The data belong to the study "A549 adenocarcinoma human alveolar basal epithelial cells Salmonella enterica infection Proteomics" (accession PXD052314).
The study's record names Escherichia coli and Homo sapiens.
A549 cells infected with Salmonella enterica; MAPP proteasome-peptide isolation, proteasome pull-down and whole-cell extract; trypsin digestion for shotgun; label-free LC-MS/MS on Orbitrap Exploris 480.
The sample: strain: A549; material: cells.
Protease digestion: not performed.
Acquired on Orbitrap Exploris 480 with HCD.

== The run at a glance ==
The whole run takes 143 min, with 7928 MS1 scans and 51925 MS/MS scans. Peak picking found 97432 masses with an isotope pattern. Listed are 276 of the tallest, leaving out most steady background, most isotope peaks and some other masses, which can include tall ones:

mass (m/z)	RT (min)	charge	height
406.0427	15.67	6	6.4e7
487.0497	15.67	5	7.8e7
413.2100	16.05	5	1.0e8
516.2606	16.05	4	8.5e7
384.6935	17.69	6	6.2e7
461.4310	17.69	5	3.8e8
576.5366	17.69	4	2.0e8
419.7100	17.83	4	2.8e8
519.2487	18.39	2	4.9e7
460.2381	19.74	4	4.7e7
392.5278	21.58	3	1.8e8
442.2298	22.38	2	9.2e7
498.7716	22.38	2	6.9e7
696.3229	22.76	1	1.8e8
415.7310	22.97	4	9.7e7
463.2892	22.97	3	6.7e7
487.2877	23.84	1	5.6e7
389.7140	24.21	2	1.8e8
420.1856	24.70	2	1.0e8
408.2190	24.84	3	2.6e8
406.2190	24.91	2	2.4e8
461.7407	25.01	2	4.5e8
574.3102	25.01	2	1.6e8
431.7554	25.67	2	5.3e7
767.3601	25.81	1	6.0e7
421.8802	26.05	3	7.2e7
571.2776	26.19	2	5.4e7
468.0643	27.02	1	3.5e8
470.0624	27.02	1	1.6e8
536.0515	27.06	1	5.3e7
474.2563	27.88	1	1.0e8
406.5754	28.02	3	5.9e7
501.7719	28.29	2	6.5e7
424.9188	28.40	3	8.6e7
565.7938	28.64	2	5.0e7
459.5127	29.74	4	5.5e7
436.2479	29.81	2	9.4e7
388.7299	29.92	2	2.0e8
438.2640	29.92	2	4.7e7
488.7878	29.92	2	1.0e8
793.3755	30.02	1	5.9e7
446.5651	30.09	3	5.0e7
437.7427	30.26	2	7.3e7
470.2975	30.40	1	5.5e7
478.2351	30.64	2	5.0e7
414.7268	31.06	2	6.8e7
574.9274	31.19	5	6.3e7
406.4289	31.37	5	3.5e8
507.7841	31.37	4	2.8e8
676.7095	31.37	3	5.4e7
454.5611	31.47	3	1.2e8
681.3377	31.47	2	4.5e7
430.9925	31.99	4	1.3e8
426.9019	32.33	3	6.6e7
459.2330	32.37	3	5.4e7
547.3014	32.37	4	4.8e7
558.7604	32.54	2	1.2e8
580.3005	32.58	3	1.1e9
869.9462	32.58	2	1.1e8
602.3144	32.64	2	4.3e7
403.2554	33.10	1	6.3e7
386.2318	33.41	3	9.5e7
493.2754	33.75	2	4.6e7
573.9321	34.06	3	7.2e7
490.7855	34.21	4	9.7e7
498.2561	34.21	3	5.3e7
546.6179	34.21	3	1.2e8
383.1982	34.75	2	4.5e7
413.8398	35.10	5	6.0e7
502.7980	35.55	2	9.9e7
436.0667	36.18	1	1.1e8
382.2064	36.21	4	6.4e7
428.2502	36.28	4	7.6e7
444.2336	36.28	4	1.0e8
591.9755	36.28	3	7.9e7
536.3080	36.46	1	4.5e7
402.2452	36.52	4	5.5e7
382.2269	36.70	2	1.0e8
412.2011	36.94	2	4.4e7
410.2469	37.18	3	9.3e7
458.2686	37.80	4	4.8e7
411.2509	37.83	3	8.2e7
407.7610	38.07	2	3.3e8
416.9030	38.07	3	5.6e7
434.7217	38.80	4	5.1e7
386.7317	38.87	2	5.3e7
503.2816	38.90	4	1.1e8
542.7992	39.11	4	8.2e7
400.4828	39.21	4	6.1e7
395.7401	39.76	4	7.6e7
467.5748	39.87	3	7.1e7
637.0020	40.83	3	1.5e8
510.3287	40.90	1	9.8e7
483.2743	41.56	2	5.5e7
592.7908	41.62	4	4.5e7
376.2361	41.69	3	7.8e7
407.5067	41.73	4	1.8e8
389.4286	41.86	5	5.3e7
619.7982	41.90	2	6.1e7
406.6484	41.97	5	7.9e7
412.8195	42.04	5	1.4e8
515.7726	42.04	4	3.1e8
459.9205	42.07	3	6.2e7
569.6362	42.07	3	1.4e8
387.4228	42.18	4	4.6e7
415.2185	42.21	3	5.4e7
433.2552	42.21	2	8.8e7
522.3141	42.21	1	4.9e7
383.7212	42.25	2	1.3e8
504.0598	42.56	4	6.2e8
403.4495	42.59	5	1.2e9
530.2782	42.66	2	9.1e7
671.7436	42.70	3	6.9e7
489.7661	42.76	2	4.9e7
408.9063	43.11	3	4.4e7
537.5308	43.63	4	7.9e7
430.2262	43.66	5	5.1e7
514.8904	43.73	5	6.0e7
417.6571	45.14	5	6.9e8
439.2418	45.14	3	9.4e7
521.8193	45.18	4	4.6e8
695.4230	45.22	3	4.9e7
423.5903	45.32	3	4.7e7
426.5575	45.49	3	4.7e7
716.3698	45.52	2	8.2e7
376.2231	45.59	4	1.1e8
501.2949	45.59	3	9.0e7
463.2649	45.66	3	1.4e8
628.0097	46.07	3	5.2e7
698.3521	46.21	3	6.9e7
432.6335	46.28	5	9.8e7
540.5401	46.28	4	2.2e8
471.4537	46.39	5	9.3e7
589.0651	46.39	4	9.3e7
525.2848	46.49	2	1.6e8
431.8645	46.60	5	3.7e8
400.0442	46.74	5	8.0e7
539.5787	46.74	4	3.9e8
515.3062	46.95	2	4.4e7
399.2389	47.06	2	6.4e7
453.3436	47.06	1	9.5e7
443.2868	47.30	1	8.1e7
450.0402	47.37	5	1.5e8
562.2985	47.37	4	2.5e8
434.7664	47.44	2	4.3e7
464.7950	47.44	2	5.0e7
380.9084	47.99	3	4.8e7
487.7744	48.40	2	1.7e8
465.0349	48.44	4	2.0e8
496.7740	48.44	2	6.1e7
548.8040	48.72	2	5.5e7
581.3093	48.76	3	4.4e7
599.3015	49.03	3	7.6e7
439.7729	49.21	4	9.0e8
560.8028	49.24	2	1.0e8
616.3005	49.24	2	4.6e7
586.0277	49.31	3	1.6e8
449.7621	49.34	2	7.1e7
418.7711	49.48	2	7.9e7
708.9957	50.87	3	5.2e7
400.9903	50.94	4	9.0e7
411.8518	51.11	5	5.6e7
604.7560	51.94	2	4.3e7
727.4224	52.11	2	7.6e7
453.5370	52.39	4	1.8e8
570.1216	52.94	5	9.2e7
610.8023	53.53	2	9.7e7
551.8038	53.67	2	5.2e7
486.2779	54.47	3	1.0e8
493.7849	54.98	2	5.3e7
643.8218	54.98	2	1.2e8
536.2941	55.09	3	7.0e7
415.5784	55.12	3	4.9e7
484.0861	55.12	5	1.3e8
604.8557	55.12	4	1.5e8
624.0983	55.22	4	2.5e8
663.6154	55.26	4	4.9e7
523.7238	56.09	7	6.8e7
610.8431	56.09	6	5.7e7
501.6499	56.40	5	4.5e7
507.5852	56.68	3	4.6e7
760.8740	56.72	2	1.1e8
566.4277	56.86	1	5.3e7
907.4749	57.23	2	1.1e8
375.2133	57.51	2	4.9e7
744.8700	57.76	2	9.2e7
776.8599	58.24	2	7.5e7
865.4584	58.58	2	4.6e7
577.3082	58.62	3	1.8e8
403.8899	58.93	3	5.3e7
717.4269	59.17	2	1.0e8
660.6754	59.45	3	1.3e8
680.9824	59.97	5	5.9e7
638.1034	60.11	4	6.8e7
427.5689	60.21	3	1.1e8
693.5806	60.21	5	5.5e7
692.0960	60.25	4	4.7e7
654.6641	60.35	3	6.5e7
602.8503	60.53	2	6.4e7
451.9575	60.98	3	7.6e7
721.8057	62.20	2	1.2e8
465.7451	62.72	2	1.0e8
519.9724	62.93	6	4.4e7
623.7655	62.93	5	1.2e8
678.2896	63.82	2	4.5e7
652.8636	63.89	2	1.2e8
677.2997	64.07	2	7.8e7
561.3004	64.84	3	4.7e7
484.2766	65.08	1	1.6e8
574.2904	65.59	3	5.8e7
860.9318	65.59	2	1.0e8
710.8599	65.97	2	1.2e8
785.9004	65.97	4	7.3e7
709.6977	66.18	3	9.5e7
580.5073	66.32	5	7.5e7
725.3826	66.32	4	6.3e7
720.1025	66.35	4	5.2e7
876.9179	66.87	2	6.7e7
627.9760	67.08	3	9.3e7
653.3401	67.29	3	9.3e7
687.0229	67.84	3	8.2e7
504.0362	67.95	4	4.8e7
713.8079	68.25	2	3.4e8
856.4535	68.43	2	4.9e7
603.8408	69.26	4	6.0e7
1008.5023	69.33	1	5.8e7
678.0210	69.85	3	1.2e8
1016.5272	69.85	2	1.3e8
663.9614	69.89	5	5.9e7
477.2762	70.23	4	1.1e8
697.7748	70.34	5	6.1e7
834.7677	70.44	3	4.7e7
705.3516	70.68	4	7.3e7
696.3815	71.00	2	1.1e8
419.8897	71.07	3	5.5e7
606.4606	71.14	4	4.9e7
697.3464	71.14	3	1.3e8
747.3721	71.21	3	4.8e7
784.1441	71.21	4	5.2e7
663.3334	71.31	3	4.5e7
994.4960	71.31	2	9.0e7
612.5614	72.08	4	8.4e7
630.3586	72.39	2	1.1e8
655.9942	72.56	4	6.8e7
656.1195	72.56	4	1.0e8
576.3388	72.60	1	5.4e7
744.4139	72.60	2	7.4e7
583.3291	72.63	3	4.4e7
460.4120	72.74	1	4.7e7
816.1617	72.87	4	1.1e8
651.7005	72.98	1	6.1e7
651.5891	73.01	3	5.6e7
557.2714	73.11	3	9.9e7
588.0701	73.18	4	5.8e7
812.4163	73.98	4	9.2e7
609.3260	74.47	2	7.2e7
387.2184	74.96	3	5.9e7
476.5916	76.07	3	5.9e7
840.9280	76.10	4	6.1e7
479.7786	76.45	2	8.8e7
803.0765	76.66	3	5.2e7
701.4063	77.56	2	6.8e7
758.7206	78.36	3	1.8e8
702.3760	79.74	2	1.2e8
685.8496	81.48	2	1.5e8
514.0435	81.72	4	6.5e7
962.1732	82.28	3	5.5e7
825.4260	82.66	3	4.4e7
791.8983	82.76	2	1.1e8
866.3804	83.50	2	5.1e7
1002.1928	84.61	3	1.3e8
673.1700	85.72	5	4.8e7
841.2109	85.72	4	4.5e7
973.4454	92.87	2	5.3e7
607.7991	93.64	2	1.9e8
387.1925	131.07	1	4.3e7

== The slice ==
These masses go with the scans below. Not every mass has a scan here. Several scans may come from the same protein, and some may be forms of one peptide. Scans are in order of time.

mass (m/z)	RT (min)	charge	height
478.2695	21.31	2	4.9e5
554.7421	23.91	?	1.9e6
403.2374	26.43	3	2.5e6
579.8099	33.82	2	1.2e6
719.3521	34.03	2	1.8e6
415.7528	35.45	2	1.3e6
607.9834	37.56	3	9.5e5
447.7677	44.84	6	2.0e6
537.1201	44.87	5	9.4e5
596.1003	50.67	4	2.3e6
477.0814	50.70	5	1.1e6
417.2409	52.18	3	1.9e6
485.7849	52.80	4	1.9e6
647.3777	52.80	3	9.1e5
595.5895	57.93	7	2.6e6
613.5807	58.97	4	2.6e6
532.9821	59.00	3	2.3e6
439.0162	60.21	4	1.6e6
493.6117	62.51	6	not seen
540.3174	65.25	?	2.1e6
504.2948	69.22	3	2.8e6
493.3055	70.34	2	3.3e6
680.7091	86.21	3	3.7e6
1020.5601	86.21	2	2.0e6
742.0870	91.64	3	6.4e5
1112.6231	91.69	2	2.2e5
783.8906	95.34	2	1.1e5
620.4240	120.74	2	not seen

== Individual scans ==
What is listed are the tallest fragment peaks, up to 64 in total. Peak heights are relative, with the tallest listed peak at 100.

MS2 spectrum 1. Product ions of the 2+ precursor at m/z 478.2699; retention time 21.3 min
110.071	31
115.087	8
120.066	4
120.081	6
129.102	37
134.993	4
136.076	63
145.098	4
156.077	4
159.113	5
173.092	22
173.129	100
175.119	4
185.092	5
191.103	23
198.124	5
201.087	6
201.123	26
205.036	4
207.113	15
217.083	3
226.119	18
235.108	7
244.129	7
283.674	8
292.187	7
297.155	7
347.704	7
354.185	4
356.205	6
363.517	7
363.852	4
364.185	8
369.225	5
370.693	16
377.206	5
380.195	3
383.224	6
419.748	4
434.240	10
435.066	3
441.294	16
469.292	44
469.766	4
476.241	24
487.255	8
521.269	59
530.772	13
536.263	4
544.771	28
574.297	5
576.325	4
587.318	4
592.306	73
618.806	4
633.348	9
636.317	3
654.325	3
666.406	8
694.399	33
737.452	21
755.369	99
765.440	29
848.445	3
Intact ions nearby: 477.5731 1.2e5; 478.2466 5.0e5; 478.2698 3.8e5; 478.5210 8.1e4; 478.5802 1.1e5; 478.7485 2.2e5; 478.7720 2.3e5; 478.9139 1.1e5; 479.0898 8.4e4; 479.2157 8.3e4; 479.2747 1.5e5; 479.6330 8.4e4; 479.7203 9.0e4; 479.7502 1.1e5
Match: ARQIPQATA
Confidence: 98%
From: D-3-phosphoglycerate dehydrogenase (PHGDH, O43175)
What each peak is: 173.092: y2-18, 191.103: y2, 244.129: y3-18, 283.674: b5^2+, 347.704: b6^2+, 356.205: b3, 383.224: b7^2+, 434.240: y8-17^2+, 441.294: a4, 469.292: b4, 487.255: y5, 666.406: a6, 694.399: b6, 765.440: b7

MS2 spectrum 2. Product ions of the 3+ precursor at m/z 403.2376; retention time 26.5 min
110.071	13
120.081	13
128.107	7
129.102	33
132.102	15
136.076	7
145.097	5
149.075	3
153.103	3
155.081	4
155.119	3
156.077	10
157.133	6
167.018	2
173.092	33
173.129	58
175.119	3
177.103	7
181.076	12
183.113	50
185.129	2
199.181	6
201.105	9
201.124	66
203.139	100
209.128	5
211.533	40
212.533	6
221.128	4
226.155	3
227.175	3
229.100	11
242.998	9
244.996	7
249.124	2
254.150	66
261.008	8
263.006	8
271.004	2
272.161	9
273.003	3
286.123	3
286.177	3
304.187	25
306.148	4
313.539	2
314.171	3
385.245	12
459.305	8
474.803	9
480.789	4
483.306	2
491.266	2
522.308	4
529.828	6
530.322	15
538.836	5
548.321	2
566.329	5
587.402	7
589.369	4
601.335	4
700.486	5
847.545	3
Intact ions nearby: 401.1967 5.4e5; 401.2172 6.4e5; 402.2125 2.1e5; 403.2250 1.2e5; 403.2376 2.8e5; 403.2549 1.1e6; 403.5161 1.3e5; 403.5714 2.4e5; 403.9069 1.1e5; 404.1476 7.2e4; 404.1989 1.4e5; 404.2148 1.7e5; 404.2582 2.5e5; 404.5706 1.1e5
Match: MQTFLKGKRV
Confidence: 90%
From: Inositol-tetrakisphosphate 1-kinase (ITPK1, Q13572)
What each peak is: 120.081: imm. F, 459.305: y4, 474.803: y8^2+, 529.828: y9-18^2+, 530.322: y9-17^2+, 538.836: y9^2+, 587.402: y5, 700.486: y6, 847.545: y7

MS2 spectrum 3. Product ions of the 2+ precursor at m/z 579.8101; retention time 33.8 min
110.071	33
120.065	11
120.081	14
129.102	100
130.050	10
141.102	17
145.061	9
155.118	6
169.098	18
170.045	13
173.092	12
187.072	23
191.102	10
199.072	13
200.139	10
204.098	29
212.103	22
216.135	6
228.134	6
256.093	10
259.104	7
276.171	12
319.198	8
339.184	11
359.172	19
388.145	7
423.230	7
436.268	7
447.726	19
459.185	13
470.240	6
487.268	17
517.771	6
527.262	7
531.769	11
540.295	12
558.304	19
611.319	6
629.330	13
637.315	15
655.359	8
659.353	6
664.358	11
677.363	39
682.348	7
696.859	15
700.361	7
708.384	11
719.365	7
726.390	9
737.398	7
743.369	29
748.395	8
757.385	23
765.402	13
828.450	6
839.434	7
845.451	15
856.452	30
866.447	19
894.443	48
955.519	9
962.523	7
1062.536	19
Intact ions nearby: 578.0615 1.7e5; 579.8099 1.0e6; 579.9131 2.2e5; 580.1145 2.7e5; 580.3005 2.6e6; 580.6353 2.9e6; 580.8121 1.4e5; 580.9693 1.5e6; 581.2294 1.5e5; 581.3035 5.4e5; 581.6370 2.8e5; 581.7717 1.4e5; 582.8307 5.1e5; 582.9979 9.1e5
Match: SKQADVNLVNA
Confidence: 95%
From: D-3-phosphoglycerate dehydrogenase (PHGDH, O43175)
What each peak is: 187.072: y2-17, 204.098: y2, 216.135: b2, 611.319: b6-18, 629.330: b6, 743.369: b7, 839.434: b8-17, 856.452: b8, 955.519: b9

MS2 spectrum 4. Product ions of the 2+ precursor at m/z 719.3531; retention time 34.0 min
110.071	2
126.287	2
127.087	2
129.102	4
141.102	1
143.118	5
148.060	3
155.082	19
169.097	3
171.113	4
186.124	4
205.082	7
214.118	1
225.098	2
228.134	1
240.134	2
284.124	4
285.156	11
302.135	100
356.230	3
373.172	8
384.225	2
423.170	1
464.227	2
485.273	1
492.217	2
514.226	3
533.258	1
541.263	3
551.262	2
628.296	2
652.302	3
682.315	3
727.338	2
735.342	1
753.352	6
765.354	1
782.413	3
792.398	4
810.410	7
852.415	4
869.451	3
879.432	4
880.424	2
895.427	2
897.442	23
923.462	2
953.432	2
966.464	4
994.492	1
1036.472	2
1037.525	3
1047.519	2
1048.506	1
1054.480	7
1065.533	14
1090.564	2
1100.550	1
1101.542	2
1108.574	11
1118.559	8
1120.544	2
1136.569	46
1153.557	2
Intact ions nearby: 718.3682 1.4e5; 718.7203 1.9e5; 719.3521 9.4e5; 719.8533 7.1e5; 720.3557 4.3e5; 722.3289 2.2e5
Match: GLNVTTSHSPAAPGE
Confidence: 99%
From: D-3-phosphoglycerate dehydrogenase (PHGDH, O43175)
What each peak is: 110.071: imm. H, 127.087: int(PG-28), 141.102: int(PA-28), 143.118: a2, 148.060: y1, 155.082: int(PG), 169.097: int(PA), 171.113: b2, 186.124: int(NV-28), 205.082: y2, 214.118: int(NV), 225.098: int(SH), 228.134: int(LN), 240.134: int(PAA), 284.124: y3-18, 285.156: b3, 302.135: y3, 356.230: a4, 373.172: y4, 384.225: b4, 485.273: b5, 541.263: y6, 628.296: y7, 765.354: y8, 782.413: a8, 792.398: b8-18, 810.410: b8, 869.451: a9, 879.432: b9-18, 880.424: b9-17, 897.442: b9, 953.432: y10, 994.492: b10, 1036.472: y11-18, 1047.519: b11-18, 1048.506: b11-17, 1054.480: y11, 1065.533: b11, 1108.574: a12, 1118.559: b12-18, 1136.569: b12, 1153.557: y12

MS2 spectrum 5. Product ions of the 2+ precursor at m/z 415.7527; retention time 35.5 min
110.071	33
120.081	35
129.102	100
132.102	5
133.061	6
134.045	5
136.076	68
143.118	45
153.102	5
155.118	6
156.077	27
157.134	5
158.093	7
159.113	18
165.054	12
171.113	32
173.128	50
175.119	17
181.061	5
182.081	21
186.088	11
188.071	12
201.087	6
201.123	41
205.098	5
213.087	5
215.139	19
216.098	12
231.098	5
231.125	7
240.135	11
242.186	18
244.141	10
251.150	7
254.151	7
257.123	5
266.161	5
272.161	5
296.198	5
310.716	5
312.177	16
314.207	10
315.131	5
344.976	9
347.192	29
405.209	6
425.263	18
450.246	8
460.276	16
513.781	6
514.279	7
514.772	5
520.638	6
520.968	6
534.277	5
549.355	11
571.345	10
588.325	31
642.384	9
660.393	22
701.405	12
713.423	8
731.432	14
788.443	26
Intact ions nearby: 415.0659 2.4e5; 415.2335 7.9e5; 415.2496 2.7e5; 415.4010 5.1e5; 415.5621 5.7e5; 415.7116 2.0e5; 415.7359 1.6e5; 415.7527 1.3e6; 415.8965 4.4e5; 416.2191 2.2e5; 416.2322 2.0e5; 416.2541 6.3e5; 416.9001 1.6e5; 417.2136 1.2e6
Match: VASLLQVT
Confidence: 25%
Not ruled out: IGSIISAAV (20%); GLTVVTAAV (10%)
What each peak is (best match): 143.118: a2, 153.102: b2-18, 171.113: b2, 201.123: y2-18, 240.135: b3-18, 254.151: int(ASL-18), 272.161: int(ASL), 296.198: int(SLL-18), 314.207: int(SLL), 347.192: y3, 460.276: y4, 642.384: y6-18, 660.393: y6, 713.423: y7-18, 731.432: y7

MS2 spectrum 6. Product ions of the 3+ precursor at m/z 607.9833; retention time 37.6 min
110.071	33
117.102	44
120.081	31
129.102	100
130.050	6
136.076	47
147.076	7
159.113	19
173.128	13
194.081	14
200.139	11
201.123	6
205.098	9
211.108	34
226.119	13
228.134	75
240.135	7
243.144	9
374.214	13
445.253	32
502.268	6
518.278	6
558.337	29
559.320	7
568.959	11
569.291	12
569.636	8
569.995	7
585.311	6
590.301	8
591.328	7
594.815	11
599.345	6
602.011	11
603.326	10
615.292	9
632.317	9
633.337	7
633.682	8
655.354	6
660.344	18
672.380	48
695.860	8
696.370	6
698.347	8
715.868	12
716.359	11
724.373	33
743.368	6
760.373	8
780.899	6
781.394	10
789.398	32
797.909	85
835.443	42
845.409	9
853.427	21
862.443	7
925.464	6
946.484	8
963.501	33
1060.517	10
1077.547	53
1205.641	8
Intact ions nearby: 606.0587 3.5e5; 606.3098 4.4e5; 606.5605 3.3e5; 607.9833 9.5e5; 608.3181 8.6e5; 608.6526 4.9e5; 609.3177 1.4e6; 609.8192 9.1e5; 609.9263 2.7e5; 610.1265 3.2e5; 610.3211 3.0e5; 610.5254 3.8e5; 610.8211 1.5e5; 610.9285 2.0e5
Match: VQFGANKNQYNLARAQ
Confidence: 99%
From: Ubiquitin-conjugating enzyme E2 Q2 (UBE2Q2, Q8WVN8)
What each peak is: 120.081: imm. F, 130.050: y1-17, 136.076: imm. Y, 147.076: y1, 200.139: a2, 205.098: int(FG), 211.108: b2-17, 228.134: b2, 243.144: int(NK), 374.214: y3, 445.253: y4, 558.337: y5, 594.815: y10-17^2+, 603.326: y10^2+, 655.354: y6-17, 660.344: y11^2+, 672.380: y6, 695.860: y12^2+, 715.868: b13-18^2+, 716.359: b13-17^2+, 724.373: y13^2+, 789.398: y14-17^2+, 797.909: y14^2+, 835.443: y7, 853.427: y15-17^2+, 963.501: y8, 1060.517: y9-17, 1077.547: y9, 1205.641: y10

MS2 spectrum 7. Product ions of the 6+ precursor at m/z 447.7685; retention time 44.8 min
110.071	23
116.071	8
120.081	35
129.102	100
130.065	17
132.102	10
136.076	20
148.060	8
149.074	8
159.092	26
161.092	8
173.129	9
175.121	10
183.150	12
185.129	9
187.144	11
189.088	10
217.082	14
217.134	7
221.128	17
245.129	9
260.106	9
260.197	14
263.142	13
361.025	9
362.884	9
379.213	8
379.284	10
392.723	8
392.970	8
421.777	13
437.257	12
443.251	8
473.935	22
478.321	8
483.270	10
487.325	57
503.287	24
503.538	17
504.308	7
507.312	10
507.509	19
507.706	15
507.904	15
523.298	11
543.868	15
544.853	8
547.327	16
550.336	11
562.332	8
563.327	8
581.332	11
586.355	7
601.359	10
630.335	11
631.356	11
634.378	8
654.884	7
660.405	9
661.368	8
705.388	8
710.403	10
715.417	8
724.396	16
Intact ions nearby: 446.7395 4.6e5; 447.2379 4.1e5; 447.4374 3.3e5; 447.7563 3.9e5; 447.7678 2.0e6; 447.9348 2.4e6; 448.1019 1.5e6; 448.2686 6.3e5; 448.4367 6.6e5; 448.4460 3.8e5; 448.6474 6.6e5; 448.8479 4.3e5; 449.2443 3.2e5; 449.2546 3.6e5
Match: MQTFLKGKRVGYWLSEKKIKKL
Confidence: 90%
From: Inositol-tetrakisphosphate 1-kinase (ITPK1, Q13572)
What each peak is: 120.081: imm. F, 132.102: y1, 136.076: imm. Y, 159.092: imm. W, 260.106: b2, 260.197: y2, 379.284: y6^2+, 478.321: y8-18^2+, 487.325: y8^2+, 543.868: y9^2+, 705.388: b12^2+

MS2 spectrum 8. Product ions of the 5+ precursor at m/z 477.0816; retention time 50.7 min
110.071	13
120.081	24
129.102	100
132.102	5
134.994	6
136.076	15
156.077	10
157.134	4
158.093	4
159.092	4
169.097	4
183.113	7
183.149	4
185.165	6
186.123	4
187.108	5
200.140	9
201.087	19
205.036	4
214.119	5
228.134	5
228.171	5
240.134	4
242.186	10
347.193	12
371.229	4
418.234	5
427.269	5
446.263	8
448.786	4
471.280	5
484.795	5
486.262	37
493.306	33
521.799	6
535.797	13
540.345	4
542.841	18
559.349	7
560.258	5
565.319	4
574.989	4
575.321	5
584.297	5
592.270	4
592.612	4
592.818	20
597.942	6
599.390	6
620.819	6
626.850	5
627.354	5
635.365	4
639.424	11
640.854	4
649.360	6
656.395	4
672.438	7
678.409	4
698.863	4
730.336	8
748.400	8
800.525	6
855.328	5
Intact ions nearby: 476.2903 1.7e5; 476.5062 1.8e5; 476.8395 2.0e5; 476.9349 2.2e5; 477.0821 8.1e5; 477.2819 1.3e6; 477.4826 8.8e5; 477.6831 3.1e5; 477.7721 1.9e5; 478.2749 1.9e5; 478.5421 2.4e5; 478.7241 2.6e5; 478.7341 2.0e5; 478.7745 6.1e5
Match: LKEASKQADVNLVNAKLLVKEA
Confidence: 99%
From: D-3-phosphoglycerate dehydrogenase (PHGDH, O43175)
What each peak is: 201.087: y2-18, 242.186: b2, 347.193: y3, 371.229: b3, 427.269: int(NAKL), 446.263: y4, 484.795: y9-17^2+, 486.262: b9^2+, 493.306: y9^2+, 535.797: b10^2+, 542.841: y10^2+, 559.349: y5, 592.818: b11^2+, 649.360: b12^2+, 800.525: y7

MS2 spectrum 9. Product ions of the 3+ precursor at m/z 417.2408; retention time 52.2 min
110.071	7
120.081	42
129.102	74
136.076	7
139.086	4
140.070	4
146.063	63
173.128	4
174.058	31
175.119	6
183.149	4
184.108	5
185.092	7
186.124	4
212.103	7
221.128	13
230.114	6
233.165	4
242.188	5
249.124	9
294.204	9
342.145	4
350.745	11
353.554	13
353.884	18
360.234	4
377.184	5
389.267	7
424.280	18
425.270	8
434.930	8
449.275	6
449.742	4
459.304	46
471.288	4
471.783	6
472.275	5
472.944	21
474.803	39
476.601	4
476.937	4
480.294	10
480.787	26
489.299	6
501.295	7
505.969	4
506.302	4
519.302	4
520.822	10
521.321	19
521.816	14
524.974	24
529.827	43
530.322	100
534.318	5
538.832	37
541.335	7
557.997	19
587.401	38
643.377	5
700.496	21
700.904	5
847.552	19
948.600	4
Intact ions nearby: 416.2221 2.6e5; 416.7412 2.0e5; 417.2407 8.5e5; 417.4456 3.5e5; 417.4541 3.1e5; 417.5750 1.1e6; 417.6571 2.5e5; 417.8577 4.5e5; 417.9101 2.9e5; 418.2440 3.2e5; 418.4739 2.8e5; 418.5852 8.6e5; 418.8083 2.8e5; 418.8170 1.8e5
Against scan 2, this peptide measures about 42.01 Da heavier. The peaks in common include scan 2's y4, y5, y7, y8^2+ and y9^2+.
Match: [Acetyl]-MQTFLKGKRV
Confidence: 99%
From: Inositol-tetrakisphosphate 1-kinase (ITPK1, Q13572)
What each peak is: 120.081: imm. F, 146.063: a1, 174.058: b1, 186.124: int(KG), 212.103: int(QT-18), 221.128: int(TF-28), 230.114: int(QT), 242.188: int(LK), 249.124: int(TF), 294.204: y5^2+, 350.745: y6^2+, 377.184: int(QTF), 424.280: y7^2+, 459.304: y4, 474.803: y8^2+, 529.827: y9-18^2+, 530.322: y9-17^2+, 538.832: y9^2+, 587.401: y5, 847.552: y7, 948.600: y8

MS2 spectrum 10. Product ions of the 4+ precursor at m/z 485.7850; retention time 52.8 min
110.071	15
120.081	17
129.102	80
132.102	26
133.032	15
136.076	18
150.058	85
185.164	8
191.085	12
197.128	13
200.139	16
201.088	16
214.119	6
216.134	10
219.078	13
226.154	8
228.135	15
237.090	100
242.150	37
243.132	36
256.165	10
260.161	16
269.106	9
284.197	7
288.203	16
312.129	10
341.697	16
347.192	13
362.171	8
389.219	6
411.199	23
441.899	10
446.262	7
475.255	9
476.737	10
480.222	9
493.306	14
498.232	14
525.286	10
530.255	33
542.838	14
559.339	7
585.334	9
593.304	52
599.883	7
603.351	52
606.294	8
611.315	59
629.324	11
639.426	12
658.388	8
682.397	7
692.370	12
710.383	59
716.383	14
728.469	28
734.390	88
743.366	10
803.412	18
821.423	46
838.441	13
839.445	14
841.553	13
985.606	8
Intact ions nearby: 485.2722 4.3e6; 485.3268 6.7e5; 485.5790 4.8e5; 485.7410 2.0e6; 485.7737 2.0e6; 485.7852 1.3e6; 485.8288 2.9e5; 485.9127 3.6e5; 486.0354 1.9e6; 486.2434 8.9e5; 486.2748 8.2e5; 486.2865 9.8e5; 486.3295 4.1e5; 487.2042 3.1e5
Against scan 8, the neutral mass is about 441.26 Da lighter. The peaks in common include that scan's y3, y4, y5, y9^2+ and y10^2+.
Match: SKQADVNLVNAKLLVKEA
Confidence: 99%
From: D-3-phosphoglycerate dehydrogenase (PHGDH, O43175)
What each peak is: 201.088: y2-18, 216.134: b2, 347.192: y3, 446.262: y4, 493.306: y9^2+, 530.255: b5, 542.838: y10^2+, 559.339: y5, 611.315: b6-18, 629.324: b6, 743.366: b7, 838.441: b8-18, 839.445: b8-18 iso1, 985.606: y9

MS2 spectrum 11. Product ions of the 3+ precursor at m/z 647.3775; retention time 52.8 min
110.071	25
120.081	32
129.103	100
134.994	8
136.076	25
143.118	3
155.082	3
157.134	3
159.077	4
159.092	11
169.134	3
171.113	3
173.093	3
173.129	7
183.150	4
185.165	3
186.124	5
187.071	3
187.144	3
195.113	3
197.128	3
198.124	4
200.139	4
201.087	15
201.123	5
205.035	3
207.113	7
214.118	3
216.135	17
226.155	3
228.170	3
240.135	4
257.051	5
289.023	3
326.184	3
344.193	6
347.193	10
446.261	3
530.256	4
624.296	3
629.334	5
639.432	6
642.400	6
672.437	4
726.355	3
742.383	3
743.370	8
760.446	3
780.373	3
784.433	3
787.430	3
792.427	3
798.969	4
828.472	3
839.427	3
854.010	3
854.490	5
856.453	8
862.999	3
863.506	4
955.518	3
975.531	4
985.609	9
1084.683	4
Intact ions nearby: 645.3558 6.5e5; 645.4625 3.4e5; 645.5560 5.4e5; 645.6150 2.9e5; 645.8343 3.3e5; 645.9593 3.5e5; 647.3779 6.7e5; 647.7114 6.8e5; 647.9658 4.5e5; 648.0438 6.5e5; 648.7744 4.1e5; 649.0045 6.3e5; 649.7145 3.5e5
The same neutral mass as scan 10, in a different charge state and at about the same time. Shared peaks include that scan's b2, b5, b6, b7, y3, y4 and y9.
Match: SKQADVNLVNAKLLVKEA
Confidence: 99%
From: D-3-phosphoglycerate dehydrogenase (PHGDH, O43175)
What each peak is: 198.124: b2-18, 201.087: y2-18, 216.135: b2, 326.184: b3-18, 344.193: b3, 347.193: y3, 446.261: y4, 530.256: b5, 629.334: b6, 672.437: y6, 743.370: b7, 798.969: y15^2+, 839.427: b8-17, 854.490: y16-17^2+, 856.453: b8, 862.999: y16^2+, 863.506: y16^2+ iso1, 955.518: b9, 985.609: y9, 1084.683: y10

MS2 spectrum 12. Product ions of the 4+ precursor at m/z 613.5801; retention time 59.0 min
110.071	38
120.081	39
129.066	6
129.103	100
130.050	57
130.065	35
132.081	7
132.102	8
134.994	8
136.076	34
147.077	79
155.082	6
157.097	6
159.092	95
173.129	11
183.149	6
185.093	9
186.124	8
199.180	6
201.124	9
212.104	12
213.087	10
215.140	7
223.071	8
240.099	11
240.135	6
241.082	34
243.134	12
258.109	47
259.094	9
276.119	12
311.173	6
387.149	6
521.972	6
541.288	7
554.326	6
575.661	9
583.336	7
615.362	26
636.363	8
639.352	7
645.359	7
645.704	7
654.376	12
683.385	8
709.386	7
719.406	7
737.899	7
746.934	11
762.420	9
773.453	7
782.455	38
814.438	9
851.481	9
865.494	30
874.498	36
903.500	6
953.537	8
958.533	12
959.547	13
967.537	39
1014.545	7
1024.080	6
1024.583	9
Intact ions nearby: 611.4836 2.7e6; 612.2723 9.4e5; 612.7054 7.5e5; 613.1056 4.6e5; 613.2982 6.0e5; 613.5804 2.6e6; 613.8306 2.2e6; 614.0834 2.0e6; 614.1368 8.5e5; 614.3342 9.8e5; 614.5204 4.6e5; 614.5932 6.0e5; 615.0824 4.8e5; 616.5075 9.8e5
Match: KQFHIKLKTPGVDAPSWLEEQ
Confidence: 99%
From: Arfaptin-1 (ARFIP1, P53367)
What each peak is: 110.071: imm. H, 120.081: b2-18^2+, 129.066: y1-18, 129.103: int(GV-28), 130.050: y1-17, 147.077: y1, 155.082: int(PG), 157.097: int(GV), 159.092: imm. W, 185.093: int(PS), 215.140: int(LE-28), 240.135: b2-17, 243.134: int(LE), 258.109: y2-18, 259.094: y2-17, 276.119: y2, 387.149: y3-18, 521.972: b14^3+, 541.288: b4, 554.326: b15^3+, 583.336: b16^3+, 636.363: b5-18, 645.359: b17^3+, 654.376: b5, 746.934: b13^2+, 773.453: b14-18^2+, 865.494: b16-18^2+, 874.498: b16^2+, 958.533: b17-18^2+, 967.537: b17^2+, 1024.080: b18^2+, 1024.583: b18^2+ iso1

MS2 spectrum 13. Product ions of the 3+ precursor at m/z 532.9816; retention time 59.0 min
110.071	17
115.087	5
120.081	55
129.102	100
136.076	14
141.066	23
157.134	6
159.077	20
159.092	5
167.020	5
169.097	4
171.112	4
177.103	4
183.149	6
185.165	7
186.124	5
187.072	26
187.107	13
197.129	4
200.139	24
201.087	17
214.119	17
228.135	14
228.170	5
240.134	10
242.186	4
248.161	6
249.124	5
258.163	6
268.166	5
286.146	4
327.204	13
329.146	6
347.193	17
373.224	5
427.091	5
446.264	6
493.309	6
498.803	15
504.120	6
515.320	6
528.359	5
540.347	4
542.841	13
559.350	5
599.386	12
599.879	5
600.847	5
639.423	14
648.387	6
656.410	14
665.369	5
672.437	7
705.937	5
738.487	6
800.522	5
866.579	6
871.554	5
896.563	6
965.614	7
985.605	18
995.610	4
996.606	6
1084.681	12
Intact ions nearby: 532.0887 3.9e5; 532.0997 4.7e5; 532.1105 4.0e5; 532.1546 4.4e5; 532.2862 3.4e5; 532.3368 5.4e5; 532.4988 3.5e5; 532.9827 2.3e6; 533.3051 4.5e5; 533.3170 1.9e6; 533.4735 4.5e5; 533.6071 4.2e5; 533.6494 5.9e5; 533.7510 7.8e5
Compared with scan 11, this peptide measures about 343.19 Da lighter. Shared peaks include scan 11's y3, y4, y6, y9 and y10. Moved by the same mass: scan 11's b5 to 187.072 (b2 here).
Match: ADVNLVNAKLLVKEA
Confidence: 99%
From: D-3-phosphoglycerate dehydrogenase (PHGDH, O43175)
What each peak is: 159.077: a2, 187.072: b2, 201.087: y2-18, 327.204: int(VNL), 329.146: int(DVN), 347.193: y3, 446.264: y4, 493.309: y9^2+, 542.841: y10^2+, 559.350: y5, 599.386: y11^2+, 656.410: y12^2+, 672.437: y6, 705.937: y13^2+, 800.522: y7, 871.554: y8, 985.605: y9, 1084.681: y10

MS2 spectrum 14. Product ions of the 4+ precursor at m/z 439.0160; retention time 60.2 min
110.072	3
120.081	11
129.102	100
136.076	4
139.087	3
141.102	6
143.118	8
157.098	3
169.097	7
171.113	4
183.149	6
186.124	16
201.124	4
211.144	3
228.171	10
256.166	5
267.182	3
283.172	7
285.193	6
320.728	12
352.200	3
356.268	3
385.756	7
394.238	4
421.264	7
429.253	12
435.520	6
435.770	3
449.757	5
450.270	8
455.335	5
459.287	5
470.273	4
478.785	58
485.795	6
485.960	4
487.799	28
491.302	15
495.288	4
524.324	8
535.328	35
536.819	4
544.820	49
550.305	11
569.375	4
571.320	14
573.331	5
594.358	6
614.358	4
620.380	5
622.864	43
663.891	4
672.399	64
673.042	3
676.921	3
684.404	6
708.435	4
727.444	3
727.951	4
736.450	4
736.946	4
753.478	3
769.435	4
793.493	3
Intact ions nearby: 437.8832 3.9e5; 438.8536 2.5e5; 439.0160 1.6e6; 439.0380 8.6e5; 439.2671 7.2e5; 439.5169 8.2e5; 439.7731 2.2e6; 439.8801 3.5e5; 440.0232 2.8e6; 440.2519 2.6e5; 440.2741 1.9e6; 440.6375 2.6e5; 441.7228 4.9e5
Match: NGKTLGILGLGRIGREV
Confidence: 99%
From: D-3-phosphoglycerate dehydrogenase (PHGDH, O43175)
What each peak is: 394.238: b12^3+, 450.270: y8^2+, 470.273: y9-17^2+, 478.785: y9^2+, 535.328: y10^2+, 571.320: b6, 573.331: y5, 620.380: y12^2+, 676.921: y13^2+, 684.404: b7, 727.444: y14^2+, 727.951: y14^2+ iso1, 769.435: y7-17

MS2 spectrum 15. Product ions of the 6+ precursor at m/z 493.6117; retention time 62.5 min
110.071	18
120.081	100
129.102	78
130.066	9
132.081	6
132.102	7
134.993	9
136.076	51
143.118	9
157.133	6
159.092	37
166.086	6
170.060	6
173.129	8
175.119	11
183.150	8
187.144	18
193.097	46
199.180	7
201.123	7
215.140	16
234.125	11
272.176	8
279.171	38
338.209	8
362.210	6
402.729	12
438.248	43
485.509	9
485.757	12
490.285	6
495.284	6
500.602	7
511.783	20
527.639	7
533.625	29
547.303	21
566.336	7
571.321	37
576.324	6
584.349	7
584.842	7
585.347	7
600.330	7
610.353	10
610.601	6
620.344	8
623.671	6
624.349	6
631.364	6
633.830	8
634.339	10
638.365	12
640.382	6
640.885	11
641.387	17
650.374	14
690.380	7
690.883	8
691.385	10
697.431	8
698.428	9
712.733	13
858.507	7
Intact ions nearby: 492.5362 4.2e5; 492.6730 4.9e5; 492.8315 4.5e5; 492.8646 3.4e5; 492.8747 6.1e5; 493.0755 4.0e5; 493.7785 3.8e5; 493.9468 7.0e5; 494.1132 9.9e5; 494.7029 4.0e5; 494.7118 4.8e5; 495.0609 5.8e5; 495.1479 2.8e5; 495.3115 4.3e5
Match: GYWLSEKKIKKLNFQAFAELCRKR
Confidence: 90%
From: Inositol-tetrakisphosphate 1-kinase (ITPK1, Q13572)
What each peak is: 120.081: imm. F, 136.076: imm. Y, 159.092: imm. W, 175.119: y1, 193.097: a2, 338.209: y5^2+, 402.729: y6^2+, 438.248: y7^2+, 511.783: y8^2+, 547.303: y9^2+

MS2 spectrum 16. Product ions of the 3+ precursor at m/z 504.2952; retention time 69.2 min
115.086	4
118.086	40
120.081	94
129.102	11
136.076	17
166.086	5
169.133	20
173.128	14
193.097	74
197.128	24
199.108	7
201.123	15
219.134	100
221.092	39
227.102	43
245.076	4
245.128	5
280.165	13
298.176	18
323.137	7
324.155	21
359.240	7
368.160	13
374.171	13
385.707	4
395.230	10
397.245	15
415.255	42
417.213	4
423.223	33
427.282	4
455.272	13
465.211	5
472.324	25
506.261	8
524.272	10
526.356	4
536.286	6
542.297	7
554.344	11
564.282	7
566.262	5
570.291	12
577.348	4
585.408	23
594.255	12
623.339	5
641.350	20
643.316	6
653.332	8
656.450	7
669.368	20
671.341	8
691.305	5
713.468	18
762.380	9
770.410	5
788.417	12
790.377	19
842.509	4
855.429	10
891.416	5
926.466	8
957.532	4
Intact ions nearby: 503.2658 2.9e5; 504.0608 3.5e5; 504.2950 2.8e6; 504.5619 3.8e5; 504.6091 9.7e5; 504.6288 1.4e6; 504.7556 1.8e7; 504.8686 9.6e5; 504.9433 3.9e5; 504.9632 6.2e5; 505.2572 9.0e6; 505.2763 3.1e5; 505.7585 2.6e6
Match: ARGGIVDEGALLRAL
Confidence: 99%
From: D-3-phosphoglycerate dehydrogenase (PHGDH, O43175)
What each peak is: 219.134: b5-18^2+, 359.240: y3, 455.272: b5, 472.324: y4, 554.344: b6, 585.408: y5, 656.450: y6, 669.368: b7, 713.468: y7, 842.509: y8, 855.429: b9, 926.466: b10, 957.532: y9

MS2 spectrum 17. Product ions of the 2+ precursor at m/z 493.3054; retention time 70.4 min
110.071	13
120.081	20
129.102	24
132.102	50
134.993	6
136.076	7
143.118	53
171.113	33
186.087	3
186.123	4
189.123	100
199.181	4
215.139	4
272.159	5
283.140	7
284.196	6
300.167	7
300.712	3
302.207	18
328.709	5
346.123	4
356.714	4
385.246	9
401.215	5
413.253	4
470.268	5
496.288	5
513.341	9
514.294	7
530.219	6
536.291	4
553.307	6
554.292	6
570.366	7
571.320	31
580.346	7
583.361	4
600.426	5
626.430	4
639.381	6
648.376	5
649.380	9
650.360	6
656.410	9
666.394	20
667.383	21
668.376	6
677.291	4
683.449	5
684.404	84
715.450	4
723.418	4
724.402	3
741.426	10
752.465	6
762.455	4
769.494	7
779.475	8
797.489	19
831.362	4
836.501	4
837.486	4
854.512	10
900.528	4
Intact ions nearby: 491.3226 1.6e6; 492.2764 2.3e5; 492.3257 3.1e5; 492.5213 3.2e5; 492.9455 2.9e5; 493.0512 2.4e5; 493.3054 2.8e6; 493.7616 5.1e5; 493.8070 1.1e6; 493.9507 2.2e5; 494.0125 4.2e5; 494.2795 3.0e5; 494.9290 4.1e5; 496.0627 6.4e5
Match: NGKTLGILGL
Confidence: 99%
From: D-3-phosphoglycerate dehydrogenase (PHGDH, O43175)
What each peak is: 132.102: y1, 171.113: y2-18, 186.123: int(GK), 189.123: y2, 215.139: int(TL), 272.159: int(TLG), 283.140: b3-17, 284.196: y3-18, 300.167: b3, 302.207: y3, 385.246: int(TLGI), 401.215: b4, 496.288: b5-18, 514.294: b5, 553.307: b6-18, 554.292: b6-17, 571.320: b6, 656.410: a7, 666.394: b7-18, 667.383: b7-17, 684.404: b7, 769.494: a8, 779.475: b8-18, 797.489: b8, 836.501: b9-18, 837.486: b9-17, 854.512: b9

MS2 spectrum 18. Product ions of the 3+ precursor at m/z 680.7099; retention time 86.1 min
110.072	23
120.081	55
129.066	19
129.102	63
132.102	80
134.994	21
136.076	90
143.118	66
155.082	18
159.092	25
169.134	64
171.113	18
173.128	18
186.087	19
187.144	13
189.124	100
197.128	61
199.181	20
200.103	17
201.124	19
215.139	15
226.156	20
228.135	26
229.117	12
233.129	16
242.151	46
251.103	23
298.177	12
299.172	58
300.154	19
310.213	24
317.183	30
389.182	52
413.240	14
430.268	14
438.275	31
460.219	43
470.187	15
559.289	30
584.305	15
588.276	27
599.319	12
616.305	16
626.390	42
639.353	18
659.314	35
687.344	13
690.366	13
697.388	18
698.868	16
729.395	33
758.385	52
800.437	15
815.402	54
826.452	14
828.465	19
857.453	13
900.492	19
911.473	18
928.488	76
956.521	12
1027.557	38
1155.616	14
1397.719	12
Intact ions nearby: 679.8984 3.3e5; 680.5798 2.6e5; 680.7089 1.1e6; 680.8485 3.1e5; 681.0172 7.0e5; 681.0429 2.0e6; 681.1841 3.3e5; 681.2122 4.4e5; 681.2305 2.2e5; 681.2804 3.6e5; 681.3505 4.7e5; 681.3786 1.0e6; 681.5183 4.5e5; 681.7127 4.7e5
Match: AGAPYQAVGLVQGTTPVLQGL
Confidence: 99%
From: D-3-phosphoglycerate dehydrogenase (PHGDH, O43175)
What each peak is: 129.066: b2, 132.102: y1, 136.076: imm. Y, 169.134: int(PV-28), 171.113: y2-18, 186.087: int(QG), 189.124: y2, 197.128: int(PV), 200.103: b3, 228.135: int(VQ), 242.151: int(LQ), 298.177: int(TPV), 299.172: y3-18, 300.154: y3-17, 310.213: int(PVL), 317.183: y3, 389.182: int(PYQ), 413.240: y4-17, 430.268: y4, 460.219: b5, 559.289: int(PYQAV), 588.276: b6, 616.305: int(PYQAVG), 626.390: y6, 659.314: b7, 758.385: b8, 815.402: b9, 900.492: a10, 928.488: b10, 1027.557: b11, 1155.616: b12, 1397.719: b15-17

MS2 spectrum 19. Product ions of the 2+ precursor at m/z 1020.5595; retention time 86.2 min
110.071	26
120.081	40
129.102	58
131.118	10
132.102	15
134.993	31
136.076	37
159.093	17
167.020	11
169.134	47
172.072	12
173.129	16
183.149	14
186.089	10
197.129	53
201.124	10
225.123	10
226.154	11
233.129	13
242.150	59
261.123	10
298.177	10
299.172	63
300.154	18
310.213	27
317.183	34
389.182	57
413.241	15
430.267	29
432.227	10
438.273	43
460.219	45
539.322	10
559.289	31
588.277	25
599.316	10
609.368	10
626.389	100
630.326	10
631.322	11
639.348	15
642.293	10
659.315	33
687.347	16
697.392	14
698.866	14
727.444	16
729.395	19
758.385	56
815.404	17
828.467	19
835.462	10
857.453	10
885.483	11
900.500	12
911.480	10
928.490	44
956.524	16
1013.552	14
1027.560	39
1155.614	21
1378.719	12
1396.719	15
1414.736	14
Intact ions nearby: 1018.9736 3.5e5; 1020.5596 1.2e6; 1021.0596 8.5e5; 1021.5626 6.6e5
The same neutral mass as scan 18, at another charge and at about the same time. Recurring here: that scan's b9, b10, b11, b12, y1, y3, y4 and y6.
Match: AGAPYQAVGLVQGTTPVLQGL
Confidence: 99%
From: D-3-phosphoglycerate dehydrogenase (PHGDH, O43175)
What each peak is: 132.102: y1, 136.076: imm. Y, 169.134: int(PV-28), 186.089: int(QG), 197.129: int(PV), 233.129: int(PY-28), 242.150: int(LQ), 261.123: int(PY), 298.177: int(TPV), 299.172: y3-18, 300.154: y3-17, 310.213: int(PVL), 317.183: y3, 389.182: int(PYQ), 413.241: y4-17, 430.267: y4, 432.227: a5, 438.273: int(PVLQ), 460.219: b5, 559.289: int(PYQAV), 588.277: b6, 609.368: y6-17, 626.389: y6, 631.322: a7, 642.293: b7-17, 659.315: b7, 758.385: b8, 815.404: b9, 900.500: a10, 928.490: b10, 1027.560: b11, 1155.614: b12, 1396.719: b15-18, 1414.736: b15

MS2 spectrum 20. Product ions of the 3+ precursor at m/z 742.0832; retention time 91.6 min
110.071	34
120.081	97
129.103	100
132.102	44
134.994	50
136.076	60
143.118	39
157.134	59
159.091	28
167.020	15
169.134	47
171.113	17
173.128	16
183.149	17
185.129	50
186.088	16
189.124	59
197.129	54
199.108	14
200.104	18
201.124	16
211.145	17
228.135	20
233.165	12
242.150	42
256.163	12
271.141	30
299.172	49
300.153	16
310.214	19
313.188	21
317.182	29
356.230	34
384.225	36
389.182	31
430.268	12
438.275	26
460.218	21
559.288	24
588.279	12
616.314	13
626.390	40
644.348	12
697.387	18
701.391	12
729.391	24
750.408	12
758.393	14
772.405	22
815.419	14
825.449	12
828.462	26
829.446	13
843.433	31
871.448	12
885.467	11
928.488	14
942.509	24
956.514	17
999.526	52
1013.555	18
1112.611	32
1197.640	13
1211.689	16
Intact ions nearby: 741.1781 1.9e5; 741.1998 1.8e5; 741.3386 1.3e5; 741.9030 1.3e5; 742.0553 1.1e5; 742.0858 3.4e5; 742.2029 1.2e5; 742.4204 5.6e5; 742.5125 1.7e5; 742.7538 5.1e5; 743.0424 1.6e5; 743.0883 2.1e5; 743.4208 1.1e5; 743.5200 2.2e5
Relative to scan 18, this peptide measures about 184.12 Da heavier. Shared peaks include scan 18's y1, y2, y3, y4 and y6. Shifted by that mass: scan 18's b2 to 313.188 (b4 here), b3 to 384.225 (b5 here), b5 to 644.348 (b7 here), b6 to 772.405 (b8 here), b7 to 843.433 (b9 here).
Match: ALAGAPYQAVGLVQGTTPVLQGL
Confidence: 99%
From: D-3-phosphoglycerate dehydrogenase (PHGDH, O43175)
What each peak is: 132.102: y1, 136.076: imm. Y, 157.134: a2, 171.113: y2-18, 185.129: b2, 189.124: y2, 200.104: int(AGA), 228.135: int(AVG), 242.150: int(LAG), 256.163: b3, 299.172: y3-18, 300.153: y3-17, 310.214: int(PVL), 313.188: b4, 317.182: y3, 356.230: a5, 384.225: b5, 389.182: int(PYQ), 430.268: y4, 438.275: int(PVLQ), 460.218: int(APYQ), 559.288: int(PYQAV), 616.314: int(PYQAVG), 626.390: y6, 644.348: b7, 772.405: b8, 843.433: b9, 942.509: b10, 999.526: b11, 1013.555: y10, 1112.611: b12, 1211.689: b13

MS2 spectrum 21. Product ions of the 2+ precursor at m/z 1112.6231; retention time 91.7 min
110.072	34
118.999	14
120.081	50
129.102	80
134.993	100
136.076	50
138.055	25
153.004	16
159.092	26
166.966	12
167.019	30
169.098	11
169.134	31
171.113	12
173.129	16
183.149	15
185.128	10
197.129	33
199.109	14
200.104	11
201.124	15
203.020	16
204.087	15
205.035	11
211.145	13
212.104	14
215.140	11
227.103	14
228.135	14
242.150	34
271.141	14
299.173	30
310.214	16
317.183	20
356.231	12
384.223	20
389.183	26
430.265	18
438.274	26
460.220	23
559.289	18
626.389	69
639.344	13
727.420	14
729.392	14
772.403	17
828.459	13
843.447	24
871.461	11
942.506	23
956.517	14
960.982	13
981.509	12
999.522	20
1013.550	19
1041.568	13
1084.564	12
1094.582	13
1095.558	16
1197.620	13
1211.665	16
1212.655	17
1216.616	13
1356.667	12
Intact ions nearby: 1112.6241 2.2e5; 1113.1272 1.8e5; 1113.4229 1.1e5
Same neutral mass as scan 20, in a different charge state and at about the same time. Recurring here: that scan's b9, b10, b11, b13, y3, y4, y6 and y10.
Match: ALAGAPYQAVGLVQGTTPVLQGL
Confidence: 90%
From: D-3-phosphoglycerate dehydrogenase (PHGDH, O43175)
What each peak is: 136.076: imm. Y, 171.113: y2-18, 185.128: b2, 200.104: int(AGA), 228.135: int(AVG), 242.150: int(LAG), 299.173: y3-18, 310.214: int(PVL), 317.183: y3, 356.231: a5, 384.223: b5, 389.183: int(PYQ), 430.265: y4, 438.274: int(PVLQ), 460.220: int(APYQ), 559.289: int(PYQAV), 626.389: y6, 772.403: b8, 843.447: b9, 942.506: b10, 981.509: b11-18, 999.522: b11, 1013.550: y10, 1094.582: b12-18, 1211.665: b13

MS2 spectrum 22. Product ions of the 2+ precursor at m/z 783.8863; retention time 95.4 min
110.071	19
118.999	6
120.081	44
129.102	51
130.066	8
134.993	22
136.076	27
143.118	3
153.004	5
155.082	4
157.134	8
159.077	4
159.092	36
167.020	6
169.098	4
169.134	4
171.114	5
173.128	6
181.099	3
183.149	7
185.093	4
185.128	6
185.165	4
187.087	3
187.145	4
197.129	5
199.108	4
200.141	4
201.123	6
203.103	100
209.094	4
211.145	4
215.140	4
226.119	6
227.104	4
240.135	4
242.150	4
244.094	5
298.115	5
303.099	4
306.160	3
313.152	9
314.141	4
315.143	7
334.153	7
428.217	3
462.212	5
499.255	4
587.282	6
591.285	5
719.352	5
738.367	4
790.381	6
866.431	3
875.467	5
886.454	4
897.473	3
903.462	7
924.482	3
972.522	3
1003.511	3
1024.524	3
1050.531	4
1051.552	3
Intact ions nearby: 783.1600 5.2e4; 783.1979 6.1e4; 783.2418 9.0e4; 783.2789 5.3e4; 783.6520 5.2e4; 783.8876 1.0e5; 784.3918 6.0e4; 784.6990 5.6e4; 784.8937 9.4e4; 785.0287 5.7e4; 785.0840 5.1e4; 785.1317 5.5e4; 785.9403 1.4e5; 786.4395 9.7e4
Match: ALQDAFSGLFWQPS
Confidence: 85%
From: CDK-activating kinase assembly factor MAT1 (MNAT1, P51948)
What each peak is: 120.081: imm. F, 143.118: int(GL-28), 157.134: a2, 159.092: imm. W, 171.114: int(GL), 185.093: y2-18, 185.128: b2, 203.103: y2, 226.119: int(QP), 242.150: int(LQ), 244.094: int(QD), 313.152: y3-18, 314.141: y3-17, 428.217: b4, 499.255: b5, 790.381: b8, 875.467: a9, 903.462: b9, 1050.531: b10

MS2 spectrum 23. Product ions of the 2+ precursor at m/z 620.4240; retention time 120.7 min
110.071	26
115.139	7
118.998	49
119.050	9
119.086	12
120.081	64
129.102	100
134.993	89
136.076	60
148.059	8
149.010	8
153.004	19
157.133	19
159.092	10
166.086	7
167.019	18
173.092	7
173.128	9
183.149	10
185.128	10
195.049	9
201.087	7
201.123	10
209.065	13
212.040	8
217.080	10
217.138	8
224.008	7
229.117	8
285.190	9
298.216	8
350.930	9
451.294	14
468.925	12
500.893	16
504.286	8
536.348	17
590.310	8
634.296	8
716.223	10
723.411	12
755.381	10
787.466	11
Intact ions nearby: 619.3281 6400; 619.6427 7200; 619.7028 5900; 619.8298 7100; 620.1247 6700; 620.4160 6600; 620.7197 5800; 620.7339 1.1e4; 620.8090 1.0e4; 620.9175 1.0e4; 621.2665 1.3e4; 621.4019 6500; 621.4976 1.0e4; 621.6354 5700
Match: no confident match

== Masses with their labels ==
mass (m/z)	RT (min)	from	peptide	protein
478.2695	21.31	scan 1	ARQIPQATA	PHGDH
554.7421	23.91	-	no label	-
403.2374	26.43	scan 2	MQTFLKGKRV	ITPK1
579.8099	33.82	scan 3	SKQADVNLVNA	PHGDH
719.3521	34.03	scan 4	GLNVTTSHSPAAPGE	PHGDH
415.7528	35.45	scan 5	VASLLQVT (only a guess)	-
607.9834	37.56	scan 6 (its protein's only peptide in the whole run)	VQFGANKNQYNLARAQ	UBE2Q2 (rests on one peptide)
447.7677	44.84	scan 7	MQTFLKGKRVGYWLSEKKIKKL	ITPK1
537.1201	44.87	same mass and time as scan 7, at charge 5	MQTFLKGKRVGYWLSEKKIKKL	ITPK1
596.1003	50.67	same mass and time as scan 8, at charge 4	LKEASKQADVNLVNAKLLVKEA	PHGDH
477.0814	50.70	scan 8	LKEASKQADVNLVNAKLLVKEA	PHGDH
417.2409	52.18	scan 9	[Acetyl]-MQTFLKGKRV	ITPK1
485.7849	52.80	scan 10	SKQADVNLVNAKLLVKEA	PHGDH
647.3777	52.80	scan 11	SKQADVNLVNAKLLVKEA	PHGDH
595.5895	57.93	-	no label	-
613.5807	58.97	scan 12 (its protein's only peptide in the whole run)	KQFHIKLKTPGVDAPSWLEEQ	ARFIP1 (rests on one peptide)
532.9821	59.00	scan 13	ADVNLVNAKLLVKEA	PHGDH
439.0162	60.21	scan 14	NGKTLGILGLGRIGREV	PHGDH
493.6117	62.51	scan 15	GYWLSEKKIKKLNFQAFAELCRKR	ITPK1
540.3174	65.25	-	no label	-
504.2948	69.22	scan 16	ARGGIVDEGALLRAL	PHGDH
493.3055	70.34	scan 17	NGKTLGILGL	PHGDH
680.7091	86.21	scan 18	AGAPYQAVGLVQGTTPVLQGL	PHGDH
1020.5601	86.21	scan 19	AGAPYQAVGLVQGTTPVLQGL	PHGDH
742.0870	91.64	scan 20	ALAGAPYQAVGLVQGTTPVLQGL	PHGDH
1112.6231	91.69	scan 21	ALAGAPYQAVGLVQGTTPVLQGL	PHGDH
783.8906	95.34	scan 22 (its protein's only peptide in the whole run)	ALQDAFSGLFWQPS	MNAT1 (rests on one peptide)
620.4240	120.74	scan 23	no label	-

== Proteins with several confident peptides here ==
- Scans 1, 3, 4, 8, 10, 11, 13, 14, 16, 17, 18, 19, 20 and 21: 11 peptides of D-3-phosphoglycerate dehydrogenase (PHGDH, O43175). These scans cover residues 118-126, 144-160, 235-249, 379-415 and 426-448 of its 533 residues.
- Scans 2, 7, 9 and 15: 3 peptides of Inositol-tetrakisphosphate 1-kinase (ITPK1, Q13572). These scans cover residues 1-34 of its 414 residues.